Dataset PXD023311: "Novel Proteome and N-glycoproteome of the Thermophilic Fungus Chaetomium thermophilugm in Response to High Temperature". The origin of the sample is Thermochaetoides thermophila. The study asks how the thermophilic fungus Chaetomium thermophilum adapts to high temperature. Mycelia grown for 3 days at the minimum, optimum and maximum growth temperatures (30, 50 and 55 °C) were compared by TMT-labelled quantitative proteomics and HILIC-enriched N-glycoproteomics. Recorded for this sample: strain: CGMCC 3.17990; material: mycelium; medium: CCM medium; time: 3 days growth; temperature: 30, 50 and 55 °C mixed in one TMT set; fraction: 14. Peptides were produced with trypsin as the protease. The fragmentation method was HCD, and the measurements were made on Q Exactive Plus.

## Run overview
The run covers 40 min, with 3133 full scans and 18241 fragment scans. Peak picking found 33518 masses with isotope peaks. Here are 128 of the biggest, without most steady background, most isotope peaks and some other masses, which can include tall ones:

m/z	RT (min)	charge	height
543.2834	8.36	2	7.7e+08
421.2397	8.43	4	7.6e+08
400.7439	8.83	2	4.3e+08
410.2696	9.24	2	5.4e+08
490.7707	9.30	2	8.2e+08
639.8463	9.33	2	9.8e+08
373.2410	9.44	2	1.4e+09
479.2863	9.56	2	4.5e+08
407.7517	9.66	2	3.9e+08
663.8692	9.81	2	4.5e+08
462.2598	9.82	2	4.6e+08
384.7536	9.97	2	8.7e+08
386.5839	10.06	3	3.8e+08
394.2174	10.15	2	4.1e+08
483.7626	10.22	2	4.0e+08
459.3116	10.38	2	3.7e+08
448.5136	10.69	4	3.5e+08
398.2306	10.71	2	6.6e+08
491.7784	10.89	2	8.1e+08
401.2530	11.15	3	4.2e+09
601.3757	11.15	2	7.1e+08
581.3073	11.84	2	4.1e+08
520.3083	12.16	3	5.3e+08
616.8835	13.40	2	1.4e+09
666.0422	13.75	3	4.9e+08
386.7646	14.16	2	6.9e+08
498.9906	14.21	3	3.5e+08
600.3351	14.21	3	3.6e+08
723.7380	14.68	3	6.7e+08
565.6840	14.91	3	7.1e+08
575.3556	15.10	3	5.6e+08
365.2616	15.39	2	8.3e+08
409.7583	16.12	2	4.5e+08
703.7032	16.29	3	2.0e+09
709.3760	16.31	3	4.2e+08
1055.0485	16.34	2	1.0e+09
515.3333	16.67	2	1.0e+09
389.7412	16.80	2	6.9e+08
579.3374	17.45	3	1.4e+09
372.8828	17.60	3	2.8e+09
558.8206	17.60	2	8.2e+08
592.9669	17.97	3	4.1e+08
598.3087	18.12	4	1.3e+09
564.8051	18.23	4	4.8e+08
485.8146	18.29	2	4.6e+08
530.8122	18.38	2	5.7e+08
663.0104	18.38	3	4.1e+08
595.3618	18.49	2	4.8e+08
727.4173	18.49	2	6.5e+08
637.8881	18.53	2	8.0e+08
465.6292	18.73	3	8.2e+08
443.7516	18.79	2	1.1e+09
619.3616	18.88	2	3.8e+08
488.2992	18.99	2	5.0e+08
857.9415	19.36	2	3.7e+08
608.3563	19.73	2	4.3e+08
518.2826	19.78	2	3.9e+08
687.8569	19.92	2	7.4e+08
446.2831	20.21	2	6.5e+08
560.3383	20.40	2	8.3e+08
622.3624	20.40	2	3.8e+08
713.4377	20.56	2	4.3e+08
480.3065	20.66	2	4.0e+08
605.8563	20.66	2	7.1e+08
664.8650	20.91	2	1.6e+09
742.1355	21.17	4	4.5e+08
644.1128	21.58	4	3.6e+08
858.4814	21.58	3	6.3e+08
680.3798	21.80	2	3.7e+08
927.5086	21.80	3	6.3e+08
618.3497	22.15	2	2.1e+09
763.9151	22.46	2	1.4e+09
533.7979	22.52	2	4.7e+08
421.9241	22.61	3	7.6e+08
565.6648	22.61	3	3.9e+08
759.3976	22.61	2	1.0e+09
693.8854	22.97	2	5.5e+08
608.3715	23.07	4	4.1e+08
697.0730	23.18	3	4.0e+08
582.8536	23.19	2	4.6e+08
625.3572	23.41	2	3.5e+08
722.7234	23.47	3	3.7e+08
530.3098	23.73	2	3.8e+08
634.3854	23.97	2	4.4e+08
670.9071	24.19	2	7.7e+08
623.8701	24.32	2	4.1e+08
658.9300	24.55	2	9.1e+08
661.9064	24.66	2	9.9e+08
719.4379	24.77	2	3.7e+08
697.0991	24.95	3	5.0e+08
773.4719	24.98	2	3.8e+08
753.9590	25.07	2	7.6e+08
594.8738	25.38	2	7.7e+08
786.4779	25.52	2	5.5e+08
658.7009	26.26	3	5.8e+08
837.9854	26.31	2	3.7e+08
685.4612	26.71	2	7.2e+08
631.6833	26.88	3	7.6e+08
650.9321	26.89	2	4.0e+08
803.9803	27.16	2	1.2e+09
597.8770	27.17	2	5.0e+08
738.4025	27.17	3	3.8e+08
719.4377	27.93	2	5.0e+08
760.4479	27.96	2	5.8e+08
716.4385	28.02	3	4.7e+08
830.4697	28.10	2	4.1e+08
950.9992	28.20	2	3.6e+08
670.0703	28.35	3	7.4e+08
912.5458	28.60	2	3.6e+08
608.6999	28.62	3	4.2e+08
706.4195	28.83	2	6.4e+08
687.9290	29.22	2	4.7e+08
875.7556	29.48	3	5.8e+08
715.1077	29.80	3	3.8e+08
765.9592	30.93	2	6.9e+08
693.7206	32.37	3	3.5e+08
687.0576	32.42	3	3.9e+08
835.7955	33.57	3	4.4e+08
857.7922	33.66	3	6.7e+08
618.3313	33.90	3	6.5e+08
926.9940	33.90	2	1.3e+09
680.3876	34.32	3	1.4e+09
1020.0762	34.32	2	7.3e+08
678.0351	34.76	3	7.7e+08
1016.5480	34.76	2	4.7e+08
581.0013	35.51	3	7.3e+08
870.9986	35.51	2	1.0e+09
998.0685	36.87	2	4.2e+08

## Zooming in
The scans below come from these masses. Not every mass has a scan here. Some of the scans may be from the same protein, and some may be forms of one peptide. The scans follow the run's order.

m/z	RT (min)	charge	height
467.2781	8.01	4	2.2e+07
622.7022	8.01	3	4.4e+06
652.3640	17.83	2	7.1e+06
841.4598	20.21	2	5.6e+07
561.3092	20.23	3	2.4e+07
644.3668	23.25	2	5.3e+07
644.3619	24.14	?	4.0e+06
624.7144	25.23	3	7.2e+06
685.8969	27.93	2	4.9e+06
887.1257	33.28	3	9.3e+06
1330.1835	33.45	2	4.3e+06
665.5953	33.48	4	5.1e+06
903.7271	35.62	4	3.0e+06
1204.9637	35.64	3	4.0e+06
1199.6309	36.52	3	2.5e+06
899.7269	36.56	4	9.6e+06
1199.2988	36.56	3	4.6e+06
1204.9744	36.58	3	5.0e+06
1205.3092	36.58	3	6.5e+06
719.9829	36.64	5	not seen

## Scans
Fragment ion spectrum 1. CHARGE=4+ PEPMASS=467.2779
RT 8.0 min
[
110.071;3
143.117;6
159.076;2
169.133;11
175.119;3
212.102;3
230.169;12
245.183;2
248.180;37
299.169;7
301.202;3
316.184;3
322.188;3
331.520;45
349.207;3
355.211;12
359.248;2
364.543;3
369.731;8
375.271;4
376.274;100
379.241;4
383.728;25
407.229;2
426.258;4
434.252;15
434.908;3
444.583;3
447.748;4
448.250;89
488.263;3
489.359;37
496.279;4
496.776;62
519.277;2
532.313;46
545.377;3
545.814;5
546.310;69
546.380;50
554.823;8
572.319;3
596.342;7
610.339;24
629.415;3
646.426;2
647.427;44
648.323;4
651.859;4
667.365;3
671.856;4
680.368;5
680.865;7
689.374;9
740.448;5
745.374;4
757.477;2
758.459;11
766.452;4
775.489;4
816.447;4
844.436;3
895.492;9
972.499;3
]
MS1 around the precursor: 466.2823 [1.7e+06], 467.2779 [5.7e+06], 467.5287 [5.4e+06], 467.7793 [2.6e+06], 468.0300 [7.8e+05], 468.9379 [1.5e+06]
Peptide: [+229.1629]-RSVH[+57.0215]EPVQTGLK[+229.1629]
Match probability: 70%
Protein: ATP synthase subunit alpha (CTHT_0073120, G0SHR7, Chaetomium thermophilum), if the peptide is right
Fragment annotation: y1 at 376.274 | b5(2+) at 448.250 | b7(2+) at 546.310 | b6(2+) at 496.776 | y3 at 546.380 | b6(3+) at 331.520 | y4 at 647.427 | y2 at 489.359 | b4(2+) at 383.728 | b8(2+) at 610.339 | whole tag at 230.169 | y5-NH3 at 758.459 | b5 at 895.492 | b10(2+) at 689.374 | b5(3+) at 299.169 | internal-PVQTGL at 596.342 | b10-NH3(2+) at 680.865 | b10-H2O(2+) at 680.368 | y5 at 775.489 | y5-H2O(2+) at 379.241 | b4 at 766.452 | b9-H2O(2+) at 651.859 | b7(3+) at 364.543 | imm. H at 110.071 | b6-NH3(2+) at 488.263 | y10(4+) at 349.207 | y4-H2O at 629.415 | y5-H2O at 757.477 | y2(2+) at 245.183 | b8(3+) at 407.229 | internal-TG at 159.076 | y1-NH3 at 359.248

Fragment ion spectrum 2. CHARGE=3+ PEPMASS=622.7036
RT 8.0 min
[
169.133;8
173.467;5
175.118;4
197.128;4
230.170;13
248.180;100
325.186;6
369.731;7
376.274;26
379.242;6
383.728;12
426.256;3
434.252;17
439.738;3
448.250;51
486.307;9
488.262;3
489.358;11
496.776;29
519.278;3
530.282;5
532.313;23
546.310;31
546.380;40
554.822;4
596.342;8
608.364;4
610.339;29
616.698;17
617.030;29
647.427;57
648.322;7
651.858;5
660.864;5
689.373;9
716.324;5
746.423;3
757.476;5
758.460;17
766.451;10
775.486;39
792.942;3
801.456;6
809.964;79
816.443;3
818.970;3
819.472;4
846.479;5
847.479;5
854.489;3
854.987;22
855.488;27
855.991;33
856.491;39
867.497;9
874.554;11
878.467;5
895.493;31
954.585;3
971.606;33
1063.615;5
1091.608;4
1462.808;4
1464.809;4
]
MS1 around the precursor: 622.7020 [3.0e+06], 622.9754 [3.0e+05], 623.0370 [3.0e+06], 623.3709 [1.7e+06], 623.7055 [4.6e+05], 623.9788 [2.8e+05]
Peptide: [+229.1629]-RSVH[+57.0215]EPVQTGLK[+229.1629]
Match probability: 70%
Protein: ATP synthase subunit alpha (CTHT_0073120, G0SHR7, Chaetomium thermophilum), if the peptide is right
Fragment annotation: y4 at 647.427 | b5(2+) at 448.250 | y3 at 546.380 | y5 at 775.486 | y7 at 971.606 | b5 at 895.493 | b7(2+) at 546.310 | b8(2+) at 610.339 | precursor-NH3(3+) at 617.030 | b6(2+) at 496.776 | y1 at 376.274 | y5-NH3 at 758.460 | precursor-H2O(3+) at 616.698 | whole tag at 230.170 | b4(2+) at 383.728 | y6 at 874.554 | y2 at 489.358 | b4 at 766.451 | y7(2+) at 486.307 | a5 at 867.497 | b10(2+) at 689.373 | internal-PVQTGL at 596.342 | internal-PV-CO at 169.133 | y5-H2O(2+) at 379.242 | internal-PVQ at 325.186 | b9-H2O(2+) at 651.858 | a7 at 1063.615 | b5-NH3 at 878.467 | b9(2+) at 660.864 | y5-H2O at 757.476 | b7 at 1091.608 | internal-PV at 197.128 | y11-H2O at 1462.808 | b5-NH3(2+) at 439.738 | b6-NH3(2+) at 488.262 | y7-NH3 at 954.585

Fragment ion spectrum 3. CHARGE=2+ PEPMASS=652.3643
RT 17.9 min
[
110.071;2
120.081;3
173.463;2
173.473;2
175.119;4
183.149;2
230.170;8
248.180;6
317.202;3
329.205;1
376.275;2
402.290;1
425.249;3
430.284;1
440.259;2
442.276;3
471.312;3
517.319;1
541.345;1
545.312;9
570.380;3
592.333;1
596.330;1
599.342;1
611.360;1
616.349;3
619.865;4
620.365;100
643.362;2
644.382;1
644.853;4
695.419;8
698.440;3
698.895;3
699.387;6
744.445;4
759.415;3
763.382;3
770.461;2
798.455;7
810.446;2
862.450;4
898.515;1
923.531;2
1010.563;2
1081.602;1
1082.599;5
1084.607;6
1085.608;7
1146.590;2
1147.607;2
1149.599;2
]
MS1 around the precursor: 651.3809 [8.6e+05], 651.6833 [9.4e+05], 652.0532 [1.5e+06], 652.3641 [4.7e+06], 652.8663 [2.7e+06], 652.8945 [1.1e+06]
Peptide: [+229.1629]-SIDAM[+15.9949]VPIGR
Match probability: 99%
Protein: ATP synthase subunit alpha (CTHT_0073120, G0SHR7, Chaetomium thermophilum)
Fragment annotation: precursor-CH4SO(2+) at 620.365 | b3 at 545.312 | y7-CH4SO at 695.419 | whole tag at 230.170 | b6-CH4SO at 798.455 | b5-CH4SO at 699.387 | b6 at 862.450 | y1 at 175.119 | b5 at 763.382 | y4-NH3 at 425.249 | y7 at 759.415 | y4 at 442.276 | b1 at 317.202 | b4 at 616.349 | precursor-H2O(2+) at 643.362 | y8-CH4SO at 810.446 | y9-CH4SO at 923.531 | a3 at 517.319 | a2 at 402.290 | y5 at 541.345 | b2 at 430.284

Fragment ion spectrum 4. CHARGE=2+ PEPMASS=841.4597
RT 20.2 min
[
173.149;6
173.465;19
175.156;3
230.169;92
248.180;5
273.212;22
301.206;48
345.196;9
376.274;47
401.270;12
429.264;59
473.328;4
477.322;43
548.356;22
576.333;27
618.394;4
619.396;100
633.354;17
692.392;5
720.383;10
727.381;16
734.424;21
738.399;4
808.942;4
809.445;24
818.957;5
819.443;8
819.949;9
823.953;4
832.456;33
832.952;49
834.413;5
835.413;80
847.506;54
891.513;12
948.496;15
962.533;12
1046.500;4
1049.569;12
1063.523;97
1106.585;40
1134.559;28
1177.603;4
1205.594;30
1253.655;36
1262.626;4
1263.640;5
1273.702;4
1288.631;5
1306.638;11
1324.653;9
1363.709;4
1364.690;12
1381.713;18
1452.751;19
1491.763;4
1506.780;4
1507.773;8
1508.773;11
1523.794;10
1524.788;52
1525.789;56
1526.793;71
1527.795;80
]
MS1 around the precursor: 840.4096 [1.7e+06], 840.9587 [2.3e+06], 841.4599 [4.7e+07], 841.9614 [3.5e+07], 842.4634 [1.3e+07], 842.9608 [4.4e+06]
Peptide: [+229.1629]-AQFGSDLDAATK[+229.1629]
Match probability: 99%
Protein: ATP synthase subunit alpha (CTHT_0073120, G0SHR7, Chaetomium thermophilum)
Fragment annotation: y4 at 619.396 | b8 at 1063.523 | whole tag at 230.169 | b6 at 835.413 | b2 at 429.264 | y6 at 847.506 | precursor-NH3(2+) at 832.952 | b1 at 301.206 | y1 at 376.274 | y2 at 477.322 | y9 at 1106.585 | y10 at 1253.655 | precursor-H2O(2+) at 832.456 | b10 at 1205.594 | b9 at 1134.559 | b3 at 576.333 | a1 at 273.212 | y3 at 548.356 | y5 at 734.424 | y11 at 1381.713 | b4 at 633.354 | b7 at 948.496 | y7 at 962.533 | y8 at 1049.569 | a2 at 401.270 | y11-NH3 at 1364.690 | b11 at 1306.638 | b5 at 720.383 | b11-H2O at 1288.631 | a5 at 692.392 | y11-H2O at 1363.709 | b8-NH3 at 1046.500 | a10 at 1177.603

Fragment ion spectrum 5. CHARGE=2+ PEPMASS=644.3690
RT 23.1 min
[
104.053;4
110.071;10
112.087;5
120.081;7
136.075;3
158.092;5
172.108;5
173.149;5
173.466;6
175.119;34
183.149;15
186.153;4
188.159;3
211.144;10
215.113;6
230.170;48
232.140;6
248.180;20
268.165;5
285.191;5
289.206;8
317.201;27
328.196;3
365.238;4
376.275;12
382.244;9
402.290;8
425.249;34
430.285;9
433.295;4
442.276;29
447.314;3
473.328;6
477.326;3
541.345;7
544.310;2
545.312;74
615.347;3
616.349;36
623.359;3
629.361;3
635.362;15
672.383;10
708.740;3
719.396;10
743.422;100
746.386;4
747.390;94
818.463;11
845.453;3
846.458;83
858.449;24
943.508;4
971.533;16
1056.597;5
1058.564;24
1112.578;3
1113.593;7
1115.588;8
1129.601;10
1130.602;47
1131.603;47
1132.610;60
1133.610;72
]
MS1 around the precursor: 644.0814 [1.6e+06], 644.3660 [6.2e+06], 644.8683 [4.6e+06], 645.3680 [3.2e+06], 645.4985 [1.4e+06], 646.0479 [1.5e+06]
Against scan 3, the neutral mass is about 15.99 Da lighter. The peaks in common include that scan's b1, b2, b3, b4, y1, y4 and y5. Shifted by that mass: that scan's b5 to 747.390, b6 to 846.458, y7 to 743.422.
Peptide: [+229.1629]-SIDAMVPIGR
Match probability: 99%
Protein: ATP synthase subunit alpha (CTHT_0073120, G0SHR7, Chaetomium thermophilum)
Fragment annotation: y7 at 743.422 | b5 at 747.390 | b6 at 846.458 | b3 at 545.312 | whole tag at 230.170 | b4 at 616.349 | y1 at 175.119 | y4-NH3 at 425.249 | y4 at 442.276 | b1 at 317.201 | y8 at 858.449 | y9 at 971.533 | precursor-H2O(2+) at 635.362 | internal-PI-CO at 183.149 | a6 at 818.463 | y6 at 672.383 | a5 at 719.396 | internal-PI at 211.144 | b2 at 430.285 | a2 at 402.290 | a1 at 289.206 | y5 at 541.345 | y2-NH3 at 215.113 | y2 at 232.140 | y1-NH3 at 158.092 | internal-PIG at 268.165 | imm. R-NH3 at 112.087 | b8 at 1056.597 | b7 at 943.508 | imm. M at 104.053 | y3-NH3 at 328.196

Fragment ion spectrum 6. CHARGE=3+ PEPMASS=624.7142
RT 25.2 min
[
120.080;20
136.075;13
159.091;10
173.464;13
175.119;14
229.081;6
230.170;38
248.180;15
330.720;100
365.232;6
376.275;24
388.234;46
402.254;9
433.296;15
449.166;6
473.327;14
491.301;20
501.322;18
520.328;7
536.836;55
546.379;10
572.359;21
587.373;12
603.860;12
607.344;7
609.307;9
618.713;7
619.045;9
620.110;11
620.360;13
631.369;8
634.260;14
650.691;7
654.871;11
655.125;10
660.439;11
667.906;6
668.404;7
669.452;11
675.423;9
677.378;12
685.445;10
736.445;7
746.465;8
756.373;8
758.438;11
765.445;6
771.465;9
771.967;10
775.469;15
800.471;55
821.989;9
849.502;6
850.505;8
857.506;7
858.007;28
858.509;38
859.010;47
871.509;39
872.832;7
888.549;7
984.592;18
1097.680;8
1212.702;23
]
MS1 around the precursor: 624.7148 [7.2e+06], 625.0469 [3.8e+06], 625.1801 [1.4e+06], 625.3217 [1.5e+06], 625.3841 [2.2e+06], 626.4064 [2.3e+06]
Peptide: [+229.1629]-TAVALDAILN[+0.9840]QK[+229.1629]R
Match probability: 98%
Protein: ATP synthase subunit alpha (CTHT_0073120, G0SHR7, Chaetomium thermophilum)
Fragment annotation: y3(2+) at 330.720 | y7(2+) at 536.836 | b6 at 800.471 | y4(2+) at 388.234 | b7 at 871.509 | whole tag at 230.170 | b10 at 1212.702 | b4 at 572.359 | b3 at 501.322 | b8 at 984.592 | y4 at 775.469 | a3 at 473.327 | y1 at 175.119 | y4-NH3 at 758.438 | y3 at 660.439 | y12(2+)+i at 771.967 | b5 at 685.445 | b2 at 402.254 | precursor-NH3(3+) at 619.045 | y12(2+) at 771.465 | b9 at 1097.680 | y5 at 888.549 | precursor-H2O(3+) at 618.713

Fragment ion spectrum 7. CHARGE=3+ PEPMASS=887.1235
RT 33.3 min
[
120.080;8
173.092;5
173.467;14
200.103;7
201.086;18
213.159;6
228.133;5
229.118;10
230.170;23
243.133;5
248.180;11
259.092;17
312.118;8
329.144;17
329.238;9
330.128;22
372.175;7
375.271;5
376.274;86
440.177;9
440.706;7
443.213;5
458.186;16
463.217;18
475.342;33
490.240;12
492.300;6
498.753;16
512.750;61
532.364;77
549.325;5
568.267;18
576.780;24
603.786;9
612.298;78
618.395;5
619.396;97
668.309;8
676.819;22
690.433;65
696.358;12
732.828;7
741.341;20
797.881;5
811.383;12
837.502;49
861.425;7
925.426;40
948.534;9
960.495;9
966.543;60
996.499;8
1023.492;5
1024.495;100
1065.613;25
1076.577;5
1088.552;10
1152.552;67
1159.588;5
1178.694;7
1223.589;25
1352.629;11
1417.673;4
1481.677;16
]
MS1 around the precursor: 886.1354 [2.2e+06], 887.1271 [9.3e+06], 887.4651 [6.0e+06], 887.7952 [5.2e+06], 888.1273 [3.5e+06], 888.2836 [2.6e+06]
Peptide: [+229.1629]-VYGM[+15.9949]N[+0.9840]NVQAEELVEFASGVK[+229.1629]
Match probability: 95%
Next best: [+229.1629]-VYGM[+15.9949]NN[+0.9840]VQAEELVEFASGVK[+229.1629] (confidence 5%)
The peaks do not settle the modification site.
Protein: ATP synthase subunit alpha (CTHT_0073120, G0SHR7, Chaetomium thermophilum)
Fragment annotation (best match): b7 at 1024.495 | y4 at 619.396 | y1 at 376.274 | y3 at 532.364 | b8 at 1152.552 | y5 at 690.433 | y7 at 966.543 | y6 at 837.502 | b6 at 925.426 | y2 at 475.342 | y8 at 1065.613 | b9 at 1223.589 | whole tag at 230.170 | internal-AEE at 330.128 | internal-AE at 201.086 | internal-N[+0.9840]NV at 329.144 | internal-EE at 259.092 | b11 at 1481.677 | internal-QAEE at 458.186 | b4 at 696.358 | b5 at 811.383 | b10 at 1352.629 | b8-CH4SO at 1088.552 | internal-VE at 229.118 | b7-CH4SO at 960.495 | y7-H2O at 948.534 | b1 at 329.238 | internal-AEE-H2O at 312.118 | imm. F at 120.080 | a7 at 996.499 | internal-EEL at 372.175 | y9 at 1178.694 | b6-CH4SO at 861.425 | internal-QA at 200.103 | b2 at 492.300 | internal-LV at 213.159 | b3 at 549.325 | internal-AE-CO at 173.092 | internal-AEEL at 443.213 | internal-EL at 243.133 | b9-CH4SO at 1159.588 | internal-VQ at 228.133 | b11-CH4SO at 1417.673

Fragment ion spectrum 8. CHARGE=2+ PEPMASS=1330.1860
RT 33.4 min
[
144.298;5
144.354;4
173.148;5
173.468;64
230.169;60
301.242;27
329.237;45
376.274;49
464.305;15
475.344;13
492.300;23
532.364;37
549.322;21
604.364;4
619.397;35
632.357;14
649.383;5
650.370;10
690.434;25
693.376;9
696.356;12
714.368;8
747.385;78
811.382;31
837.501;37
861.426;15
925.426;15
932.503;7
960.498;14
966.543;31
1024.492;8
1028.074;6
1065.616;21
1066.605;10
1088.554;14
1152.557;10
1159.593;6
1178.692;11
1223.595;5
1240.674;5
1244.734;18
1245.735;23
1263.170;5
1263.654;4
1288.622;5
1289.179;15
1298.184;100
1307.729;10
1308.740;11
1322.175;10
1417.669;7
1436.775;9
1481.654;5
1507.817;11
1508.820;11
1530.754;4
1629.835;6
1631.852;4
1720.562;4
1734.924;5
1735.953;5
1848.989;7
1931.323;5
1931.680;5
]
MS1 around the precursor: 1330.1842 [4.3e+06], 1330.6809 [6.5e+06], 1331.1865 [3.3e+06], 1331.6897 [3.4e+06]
Same neutral mass as scan 7, in a different charge state and at about the same time. Recurring here: that scan's y2, y3, y4, y5, y6, y7, y8 and y9.
Peptide: [+229.1629]-VYGM[+15.9949]N[+0.9840]NVQAEELVEFASGVK[+229.1629]
Match probability: 98%
Protein: ATP synthase subunit alpha (CTHT_0073120, G0SHR7, Chaetomium thermophilum)
Fragment annotation: precursor-CH4SO(2+) at 1298.184 | b5-CH4SO at 747.385 | whole tag at 230.169 | y1 at 376.274 | b1 at 329.237 | y3 at 532.364 | y6 at 837.501 | y4 at 619.397 | y7 at 966.543 | b5 at 811.382 | a1 at 301.242 | y5 at 690.434 | b2 at 492.300 | y8 at 1065.616 | b3 at 549.322 | b6-CH4SO at 861.426 | b6 at 925.426 | a2 at 464.305 | b8-CH4SO at 1088.554 | b7-CH4SO at 960.498 | b4-CH4SO at 632.357 | y2 at 475.344 | b4 at 696.356 | y9 at 1178.692 | y12+i at 1508.820 | y12 at 1507.817 | y10+i at 1308.740 | y10 at 1307.729 | b8 at 1152.557 | y11 at 1436.775 | b7 at 1024.492 | b11-CH4SO at 1417.669 | y15 at 1848.989 | b9-CH4SO at 1159.593 | b13-CH4SO at 1629.835 | y14 at 1734.924 | b9 at 1223.595 | b12-CH4SO at 1530.754

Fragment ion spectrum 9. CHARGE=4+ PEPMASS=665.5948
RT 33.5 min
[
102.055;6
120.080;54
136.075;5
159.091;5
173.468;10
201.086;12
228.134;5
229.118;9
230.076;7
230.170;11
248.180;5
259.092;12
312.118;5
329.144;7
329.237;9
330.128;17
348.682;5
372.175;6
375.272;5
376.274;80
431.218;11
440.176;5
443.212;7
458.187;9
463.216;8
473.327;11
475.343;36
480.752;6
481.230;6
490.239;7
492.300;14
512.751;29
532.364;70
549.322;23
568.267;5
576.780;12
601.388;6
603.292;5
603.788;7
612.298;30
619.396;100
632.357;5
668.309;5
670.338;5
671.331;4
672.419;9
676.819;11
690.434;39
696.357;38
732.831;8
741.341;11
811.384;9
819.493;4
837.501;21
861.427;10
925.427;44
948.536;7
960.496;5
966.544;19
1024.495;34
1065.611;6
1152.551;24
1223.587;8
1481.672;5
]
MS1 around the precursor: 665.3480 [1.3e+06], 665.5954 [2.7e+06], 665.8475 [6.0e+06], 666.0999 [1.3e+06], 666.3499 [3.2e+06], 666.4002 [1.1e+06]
Same neutral mass as scan 7, in a different charge state and at about the same time. Shared peaks include scan 7's y1, y2, y3, y4, y5, y6, y7 and y8.
Peptide: [+229.1629]-VYGM[+15.9949]N[+0.9840]NVQAEELVEFASGVK[+229.1629]
Match probability: 90%
Next best: [+229.1629]-VYGM[+15.9949]NN[+0.9840]VQAEELVEFASGVK[+229.1629] (confidence 10%)
The peaks do not settle the modification site.
Protein: ATP synthase subunit alpha (CTHT_0073120, G0SHR7, Chaetomium thermophilum)
Fragment annotation (best match): y4 at 619.396 | y1 at 376.274 | y3 at 532.364 | imm. F at 120.080 | b6 at 925.427 | y5 at 690.434 | b4 at 696.357 | y2 at 475.343 | b7 at 1024.495 | b8 at 1152.551 | b3 at 549.322 | y6 at 837.501 | y7 at 966.544 | internal-AEE at 330.128 | b2 at 492.300 | internal-EE at 259.092 | internal-AE at 201.086 | whole tag at 230.170 | b6-CH4SO at 861.427 | b1 at 329.237 | y5-H2O at 672.419 | internal-QAEE at 458.187 | internal-VE at 229.118 | b5 at 811.384 | b9 at 1223.587 | internal-N[+0.9840]N at 230.076 | y7-H2O at 948.536 | internal-N[+0.9840]NV at 329.144 | internal-AEEL at 443.212 | imm. E at 102.055 | y8 at 1065.611 | internal-EEL at 372.175 | y4-H2O at 601.388 | internal-AEE-H2O at 312.118 | internal-VQ at 228.134 | b11 at 1481.672 | b4-CH4SO at 632.357 | b7-CH4SO at 960.496 | imm. Y at 136.075 | y6-H2O at 819.493

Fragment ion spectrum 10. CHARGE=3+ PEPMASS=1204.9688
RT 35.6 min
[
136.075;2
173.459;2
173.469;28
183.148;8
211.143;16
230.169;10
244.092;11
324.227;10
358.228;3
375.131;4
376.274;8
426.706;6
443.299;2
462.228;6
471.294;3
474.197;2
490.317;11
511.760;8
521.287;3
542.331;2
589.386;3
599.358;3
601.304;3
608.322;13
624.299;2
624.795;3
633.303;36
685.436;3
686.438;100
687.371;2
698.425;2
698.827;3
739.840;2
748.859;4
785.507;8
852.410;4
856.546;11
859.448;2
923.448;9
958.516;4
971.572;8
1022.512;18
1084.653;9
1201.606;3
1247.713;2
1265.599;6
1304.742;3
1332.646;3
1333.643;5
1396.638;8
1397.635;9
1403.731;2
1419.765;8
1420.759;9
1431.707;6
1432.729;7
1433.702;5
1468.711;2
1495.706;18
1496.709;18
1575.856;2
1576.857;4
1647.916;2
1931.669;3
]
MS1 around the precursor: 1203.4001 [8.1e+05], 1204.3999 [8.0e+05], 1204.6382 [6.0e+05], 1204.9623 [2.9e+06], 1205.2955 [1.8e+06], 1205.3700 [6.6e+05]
Peptide: [+229.1629]-QYSPM[+15.9949]AVNEMVPLIFAGVN[+0.9840]GYLDAVPVNK[+229.1629] isolated at M+1
Match probability: 90%
Protein: ATP synthase subunit alpha (CTHT_0073120, G0SHR7, Chaetomium thermophilum)
Fragment annotation: y4 at 686.438 | b7 at 1022.512 | b11+i at 1496.709 | b11 at 1495.706 | internal-PL at 211.143 | b3 at 608.322 | y2 at 490.317 | internal-NE at 244.092 | y6 at 856.546 | internal-PLI at 324.227 | whole tag at 230.169 | b6 at 923.448 | y11+i at 1420.759 | b10+i at 1397.635 | y8 at 1084.653 | y11 at 1419.765 | internal-PL-CO at 183.148 | b10 at 1396.638 | y1 at 376.274 | y5 at 785.507 | y7 at 971.572 | b9 at 1265.599 | b11-CH4SO at 1431.707 | b10-CH4SO+i at 1333.643 | b5 at 852.410 | internal-NEM at 375.131 | b7-CH4SO at 958.516 | y13+i at 1576.857 | y10 at 1304.742 | b10-CH4SO at 1332.646 | internal-PLIFAG at 599.358 | b2 at 521.287 | y3 at 589.386 | b1 at 358.228 | b9-CH4SO at 1201.606 | internal-PLIF at 471.294 | y9 at 1247.713 | internal-PLIFA at 542.331 | imm. Y at 136.075 | y13 at 1575.856 | b6-CH4SO at 859.448 | internal-VNEM at 474.197

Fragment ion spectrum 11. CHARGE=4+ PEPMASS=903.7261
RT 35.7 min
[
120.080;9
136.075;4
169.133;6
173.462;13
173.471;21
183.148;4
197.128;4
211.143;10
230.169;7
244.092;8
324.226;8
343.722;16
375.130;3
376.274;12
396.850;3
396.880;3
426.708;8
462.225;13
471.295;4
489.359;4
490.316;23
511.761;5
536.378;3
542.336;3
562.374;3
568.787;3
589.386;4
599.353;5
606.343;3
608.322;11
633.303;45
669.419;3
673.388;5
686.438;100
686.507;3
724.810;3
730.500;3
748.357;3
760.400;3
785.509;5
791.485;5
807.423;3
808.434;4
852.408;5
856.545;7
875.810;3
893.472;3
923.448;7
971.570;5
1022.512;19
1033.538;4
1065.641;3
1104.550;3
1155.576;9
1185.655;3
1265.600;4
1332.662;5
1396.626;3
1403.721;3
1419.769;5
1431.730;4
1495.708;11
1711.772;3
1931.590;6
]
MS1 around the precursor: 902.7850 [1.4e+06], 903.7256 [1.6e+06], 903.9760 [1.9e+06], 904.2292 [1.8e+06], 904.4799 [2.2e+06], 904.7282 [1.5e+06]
Peptide: [+229.1629]-QYSPM[+15.9949]AVNEMVPLIFAGVN[+0.9840]GYLDAVPVNK[+229.1629]
Match probability: 90%
Protein: ATP synthase subunit alpha (CTHT_0073120, G0SHR7, Chaetomium thermophilum)
Fragment annotation: y4 at 686.438 | y2 at 490.316 | b7 at 1022.512 | y4(2+) at 343.722 | y1 at 376.274 | b3 at 608.322 | b11 at 1495.708 | internal-PL at 211.143 | imm. F at 120.080 | internal-PLI at 324.226 | internal-NE at 244.092 | whole tag at 230.169 | b6 at 923.448 | y6 at 856.545 | internal-VP-CO at 169.133 | b5 at 852.408 | y11 at 1419.769 | y7 at 971.570 | internal-PLIFAG at 599.353 | y5 at 785.509 | imm. Y at 136.075 | internal-VP at 197.128 | internal-PLIF at 471.295 | y3 at 589.386 | internal-PL-CO at 183.148 | b9 at 1265.600 | internal-PLIFA at 542.336 | internal-NEM at 375.130 | b10 at 1396.626 | y4-NH3 at 669.419

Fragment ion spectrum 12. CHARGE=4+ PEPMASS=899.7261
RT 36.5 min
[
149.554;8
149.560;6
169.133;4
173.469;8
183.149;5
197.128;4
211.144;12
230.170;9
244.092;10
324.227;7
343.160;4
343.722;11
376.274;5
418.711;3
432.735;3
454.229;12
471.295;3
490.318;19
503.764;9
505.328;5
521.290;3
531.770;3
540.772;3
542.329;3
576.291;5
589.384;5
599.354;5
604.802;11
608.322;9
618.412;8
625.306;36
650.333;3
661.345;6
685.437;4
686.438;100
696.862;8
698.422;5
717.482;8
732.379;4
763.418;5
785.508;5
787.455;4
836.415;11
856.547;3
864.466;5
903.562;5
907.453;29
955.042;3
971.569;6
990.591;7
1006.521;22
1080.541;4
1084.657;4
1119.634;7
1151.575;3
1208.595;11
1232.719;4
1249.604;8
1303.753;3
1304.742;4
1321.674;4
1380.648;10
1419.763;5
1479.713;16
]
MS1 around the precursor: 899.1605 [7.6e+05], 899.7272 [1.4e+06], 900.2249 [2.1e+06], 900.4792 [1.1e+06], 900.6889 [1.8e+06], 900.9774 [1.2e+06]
Against scan 11, the neutral mass is about 16.00 Da lighter. Shared peaks include that scan's y2, y3, y4, y4(2+), y5, y6, y7 and y11. Shifted by that mass: scan 11's b5 to 836.415, b6 to 907.453, b7 to 1006.521, b9 to 1249.604, b10 to 1380.648.
Peptide: [+229.1629]-QYSPMAVNEMVPLIFAGVN[+0.9840]GYLDAVPVNK[+229.1629]
Match probability: 90%
Protein: ATP synthase subunit alpha (CTHT_0073120, G0SHR7, Chaetomium thermophilum)
Fragment annotation: y4 at 686.438 | b6 at 907.453 | b7 at 1006.521 | y2 at 490.318 | b11 at 1479.713 | internal-PL at 211.144 | y4(2+) at 343.722 | b5 at 836.415 | b10 at 1380.648 | internal-NE at 244.092 | whole tag at 230.170 | b3 at 608.322 | b9 at 1249.604 | internal-PLI at 324.227 | y7 at 971.569 | y5 at 785.508 | y3 at 589.384 | internal-PL-CO at 183.149 | internal-PLIFAG at 599.354 | y1 at 376.274 | y11 at 1419.763 | y8 at 1084.657 | y10 at 1304.742 | internal-VP-CO at 169.133 | internal-VNE at 343.160 | internal-VP at 197.128 | y6 at 856.547 | internal-PLIFA at 542.329 | b2 at 521.290 | internal-PLIF at 471.295

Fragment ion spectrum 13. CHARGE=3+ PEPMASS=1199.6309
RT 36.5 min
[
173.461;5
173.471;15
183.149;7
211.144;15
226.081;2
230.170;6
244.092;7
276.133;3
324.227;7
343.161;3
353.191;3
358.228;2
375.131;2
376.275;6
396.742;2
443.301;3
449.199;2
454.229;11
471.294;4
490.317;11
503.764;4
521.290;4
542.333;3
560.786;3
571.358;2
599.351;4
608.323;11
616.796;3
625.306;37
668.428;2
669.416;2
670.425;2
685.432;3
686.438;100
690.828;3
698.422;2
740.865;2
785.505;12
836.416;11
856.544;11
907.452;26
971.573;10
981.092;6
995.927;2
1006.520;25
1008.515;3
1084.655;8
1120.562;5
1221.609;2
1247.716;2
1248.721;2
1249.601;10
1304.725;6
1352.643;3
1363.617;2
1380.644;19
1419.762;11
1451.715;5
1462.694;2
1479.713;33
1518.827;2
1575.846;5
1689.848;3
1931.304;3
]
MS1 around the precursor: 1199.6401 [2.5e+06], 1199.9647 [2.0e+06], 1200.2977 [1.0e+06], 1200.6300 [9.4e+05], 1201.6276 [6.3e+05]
Peptide: [+229.1629]-QYSPMAVNEMVPLIFAGVN[+0.9840]GYLDAVPVNK[+229.1629] isolated at M+1
Match probability: 90%
Protein: ATP synthase subunit alpha (CTHT_0073120, G0SHR7, Chaetomium thermophilum)
Fragment annotation: y4 at 686.438 | b11 at 1479.713 | b6 at 907.452 | b7 at 1006.520 | b10 at 1380.644 | internal-PL at 211.144 | y5 at 785.505 | y2 at 490.317 | b5 at 836.416 | b3 at 608.323 | y6 at 856.544 | y11 at 1419.762 | y7 at 971.573 | b9 at 1249.601 | y8 at 1084.655 | internal-NE at 244.092 | internal-PLI at 324.227 | internal-PL-CO at 183.149 | whole tag at 230.170 | y1 at 376.275 | b8 at 1120.562 | a11 at 1451.715 | y13 at 1575.846 | internal-PLIF at 471.294 | b2 at 521.290 | internal-PLIFAG at 599.351 | internal-VNE at 343.161 | internal-FAG at 276.133 | b13 at 1689.848 | a10 at 1352.643 | internal-PLIFA at 542.333 | internal-NEM at 375.131 | internal-NE-H2O at 226.081 | y4-NH3+i at 670.425 | b11-NH3 at 1462.694 | y4-NH3 at 669.416 | b1 at 358.228 | internal-N[+0.9840]GYL at 449.199 | y4-H2O at 668.428 | y9+i at 1248.721 | y12 at 1518.827 | b10-NH3 at 1363.617 | y9 at 1247.716 | a9 at 1221.609

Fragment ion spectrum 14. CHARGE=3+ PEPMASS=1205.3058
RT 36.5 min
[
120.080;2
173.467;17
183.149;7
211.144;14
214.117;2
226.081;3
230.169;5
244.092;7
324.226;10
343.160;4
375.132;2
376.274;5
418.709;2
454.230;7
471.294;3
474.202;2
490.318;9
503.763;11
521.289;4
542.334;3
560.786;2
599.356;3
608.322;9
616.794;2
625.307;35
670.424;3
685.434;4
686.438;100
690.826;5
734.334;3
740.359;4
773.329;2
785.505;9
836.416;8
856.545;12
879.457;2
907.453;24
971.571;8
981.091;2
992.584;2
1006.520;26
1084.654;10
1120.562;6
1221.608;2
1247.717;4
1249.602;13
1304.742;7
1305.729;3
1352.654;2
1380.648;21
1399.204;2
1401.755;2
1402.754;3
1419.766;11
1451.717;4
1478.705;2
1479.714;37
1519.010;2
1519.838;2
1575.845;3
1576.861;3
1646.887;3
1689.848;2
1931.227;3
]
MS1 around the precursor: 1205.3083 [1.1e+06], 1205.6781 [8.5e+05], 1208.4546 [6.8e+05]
Peptide: [+229.1629]-QYSPMAVNEMVP[+15.9949]LIFAGVNGYLDAVPVNK[+229.1629] isolated at M+3
Match probability: 90%
Next best: [+229.1629]-QYSPMAVNEM[+15.9949]VPLIFAGVN[+0.9840]GYLDAVPVNK[+229.1629] isolated at M+2 (confidence 10%)
Protein: ATP synthase subunit alpha (CTHT_0073120, G0SHR7, Chaetomium thermophilum)
Fragment annotation (best match): y4 at 686.438 | b11 at 1479.714 | b7 at 1006.520 | b6 at 907.453 | b10 at 1380.648 | b9 at 1249.602 | y6 at 856.545 | y8 at 1084.654 | b3 at 608.322 | y2 at 490.318 | y5 at 785.505 | y7 at 971.571 | b5 at 836.416 | internal-NE at 244.092 | y10 at 1304.742 | b8 at 1120.562 | whole tag at 230.169 | y1 at 376.274 | b2 at 521.289 | y9 at 1247.717 | a11 at 1451.717 | internal-VNE at 343.160 | internal-NE-H2O at 226.081 | y11-NH3+i at 1402.754 | internal-NEM at 375.132 | internal-VN at 214.117 | internal-VNEM at 474.202 | a6 at 879.457 | a9 at 1221.608 | imm. F at 120.080 | y11-NH3 at 1401.755 | a10 at 1352.654

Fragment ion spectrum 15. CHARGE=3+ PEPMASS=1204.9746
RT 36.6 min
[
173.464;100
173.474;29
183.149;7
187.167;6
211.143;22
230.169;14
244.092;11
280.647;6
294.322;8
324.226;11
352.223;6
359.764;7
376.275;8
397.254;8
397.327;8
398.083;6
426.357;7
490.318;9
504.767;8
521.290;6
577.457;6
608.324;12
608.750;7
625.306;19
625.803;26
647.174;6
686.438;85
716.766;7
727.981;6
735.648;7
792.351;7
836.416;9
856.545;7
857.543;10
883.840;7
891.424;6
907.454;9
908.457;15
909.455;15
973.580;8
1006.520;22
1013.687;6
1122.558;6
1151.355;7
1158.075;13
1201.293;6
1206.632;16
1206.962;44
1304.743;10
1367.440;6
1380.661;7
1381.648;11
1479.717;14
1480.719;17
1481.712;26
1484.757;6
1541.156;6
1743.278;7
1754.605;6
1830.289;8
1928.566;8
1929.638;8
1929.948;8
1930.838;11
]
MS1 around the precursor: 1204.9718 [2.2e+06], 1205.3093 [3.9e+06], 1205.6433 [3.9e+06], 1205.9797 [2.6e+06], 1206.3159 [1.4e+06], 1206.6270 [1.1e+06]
Peptide: [+229.1629]-QYSPMAVNEM[+15.9949]VPLIFAGVNGYLDAVPVNK[+229.1629] isolated at M+2
Match probability: 65%
Next best: [+229.1629]-QYSPMAVNEMVP[+15.9949]LIFAGVNGYLDAVPVNK[+229.1629] isolated at M+2 (confidence 15%); [+229.1629]-QYSPMAVNEM[+15.9949]VPLIFAGVN[+0.9840]GYLDAVPVNK[+229.1629] isolated at M+1 (confidence 5%)
Protein: ATP synthase subunit alpha (CTHT_0073120, G0SHR7, Chaetomium thermophilum)
Fragment annotation (best match): y4 at 686.438 | b7 at 1006.520 | b6+2i at 909.455 | b6+i at 908.457 | whole tag at 230.169 | b3 at 608.324 | internal-PLI at 324.226 | y10 at 1304.743 | y6+i at 857.543 | b6 at 907.454 | b5 at 836.416 | y2 at 490.318 | y1 at 376.275 | y6 at 856.545 | b2 at 521.290

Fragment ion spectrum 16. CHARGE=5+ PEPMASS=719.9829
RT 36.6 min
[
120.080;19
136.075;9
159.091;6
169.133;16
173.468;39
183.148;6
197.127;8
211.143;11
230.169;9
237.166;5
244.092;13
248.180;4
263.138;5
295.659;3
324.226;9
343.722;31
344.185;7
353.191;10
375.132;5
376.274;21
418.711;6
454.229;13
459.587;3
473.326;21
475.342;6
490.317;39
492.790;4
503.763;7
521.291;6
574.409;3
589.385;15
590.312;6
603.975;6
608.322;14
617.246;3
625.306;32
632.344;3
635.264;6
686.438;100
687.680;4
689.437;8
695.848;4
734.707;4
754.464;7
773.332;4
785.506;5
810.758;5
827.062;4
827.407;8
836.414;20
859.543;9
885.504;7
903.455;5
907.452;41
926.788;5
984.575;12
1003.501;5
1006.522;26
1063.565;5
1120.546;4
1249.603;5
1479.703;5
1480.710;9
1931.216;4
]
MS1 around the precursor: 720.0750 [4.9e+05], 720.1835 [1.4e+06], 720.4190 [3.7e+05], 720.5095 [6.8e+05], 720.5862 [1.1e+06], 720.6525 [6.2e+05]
Same neutral mass as scan 12, at another charge and at about the same time. Shared peaks include scan 12's b9, b11, y1, y2, y3, y4, y4(2+) and y5.
Peptide: [+229.1629]-QYSPMAVNEMVPLIFAGVN[+0.9840]GYLDAVPVNK[+229.1629]
Match probability: 85%
Protein: ATP synthase subunit alpha (CTHT_0073120, G0SHR7, Chaetomium thermophilum)
Fragment annotation: y4 at 686.438 | b6 at 907.452 | y2 at 490.317 | y4(2+) at 343.722 | b7 at 1006.522 | y1 at 376.274 | b5 at 836.414 | imm. F at 120.080 | internal-VP-CO at 169.133 | y3 at 589.385 | b3 at 608.322 | internal-NE at 244.092 | internal-PL at 211.143 | imm. Y at 136.075 | internal-PLI at 324.226 | whole tag at 230.169 | b11+i at 1480.710 | internal-VP at 197.127 | b3-H2O at 590.312 | b2 at 521.291 | internal-PL-CO at 183.148 | b11 at 1479.703 | b9 at 1249.603 | internal-NEM at 375.132 | y5 at 785.506

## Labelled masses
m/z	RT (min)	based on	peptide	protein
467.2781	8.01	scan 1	[+229.1629]-RSVH[+57.0215]EPVQTGLK[+229.1629] (uncertain)	ATP synthase subunit alpha (G0SHR7), if the peptide is right
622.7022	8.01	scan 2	[+229.1629]-RSVH[+57.0215]EPVQTGLK[+229.1629] (uncertain)	ATP synthase subunit alpha (G0SHR7), if the peptide is right
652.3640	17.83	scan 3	[+229.1629]-SIDAM[+15.9949]VPIGR	ATP synthase subunit alpha (G0SHR7)
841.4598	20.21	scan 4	[+229.1629]-AQFGSDLDAATK[+229.1629]	ATP synthase subunit alpha (G0SHR7)
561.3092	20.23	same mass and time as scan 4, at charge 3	[+229.1629]-AQFGSDLDAATK[+229.1629]	ATP synthase subunit alpha (G0SHR7)
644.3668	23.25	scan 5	[+229.1629]-SIDAMVPIGR	ATP synthase subunit alpha (G0SHR7)
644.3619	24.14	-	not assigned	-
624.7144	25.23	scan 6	[+229.1629]-TAVALDAILN[+0.9840]QK[+229.1629]R	ATP synthase subunit alpha (G0SHR7)
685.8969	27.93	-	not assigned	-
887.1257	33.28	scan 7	[+229.1629]-VYGM[+15.9949]N[+0.9840]NVQAEELVEFASGVK[+229.1629] (site uncertain)	ATP synthase subunit alpha (G0SHR7)
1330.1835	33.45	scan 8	[+229.1629]-VYGM[+15.9949]N[+0.9840]NVQAEELVEFASGVK[+229.1629]	ATP synthase subunit alpha (G0SHR7)
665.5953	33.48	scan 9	[+229.1629]-VYGM[+15.9949]N[+0.9840]NVQAEELVEFASGVK[+229.1629] (site uncertain)	ATP synthase subunit alpha (G0SHR7)
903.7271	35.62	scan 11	[+229.1629]-QYSPM[+15.9949]AVNEMVPLIFAGVN[+0.9840]GYLDAVPVNK[+229.1629]	ATP synthase subunit alpha (G0SHR7)
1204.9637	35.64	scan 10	[+229.1629]-QYSPM[+15.9949]AVNEMVPLIFAGVN[+0.9840]GYLDAVPVNK[+229.1629] isolated at M+1	ATP synthase subunit alpha (G0SHR7)
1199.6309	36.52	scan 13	[+229.1629]-QYSPMAVNEMVPLIFAGVN[+0.9840]GYLDAVPVNK[+229.1629] isolated at M+1	ATP synthase subunit alpha (G0SHR7)
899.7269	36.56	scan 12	[+229.1629]-QYSPMAVNEMVPLIFAGVN[+0.9840]GYLDAVPVNK[+229.1629]	ATP synthase subunit alpha (G0SHR7)
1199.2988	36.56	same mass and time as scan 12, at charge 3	[+229.1629]-QYSPMAVNEMVPLIFAGVN[+0.9840]GYLDAVPVNK[+229.1629]	ATP synthase subunit alpha (G0SHR7)
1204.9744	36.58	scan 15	[+229.1629]-QYSPMAVNEM[+15.9949]VPLIFAGVNGYLDAVPVNK[+229.1629] isolated at M+2 (modification uncertain)	ATP synthase subunit alpha (G0SHR7)
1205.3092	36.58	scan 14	[+229.1629]-QYSPMAVNEMVP[+15.9949]LIFAGVNGYLDAVPVNK[+229.1629] isolated at M+3 (modification uncertain)	ATP synthase subunit alpha (G0SHR7)
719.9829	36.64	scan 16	[+229.1629]-QYSPMAVNEMVPLIFAGVN[+0.9840]GYLDAVPVNK[+229.1629]	ATP synthase subunit alpha (G0SHR7)

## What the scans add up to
- Scans 3, 4, 5, 6, 7, 8, 9, 10, 11, 12, 13, 14, 15 and 16: 5 peptides of ATP synthase subunit alpha (CTHT_0073120, G0SHR7, Chaetomium thermophilum). These scans cover residues 82-101, 193-202, 217-229, 445-456 and 473-501 of its 552 residues. Scans 1 and 2 may belong here too.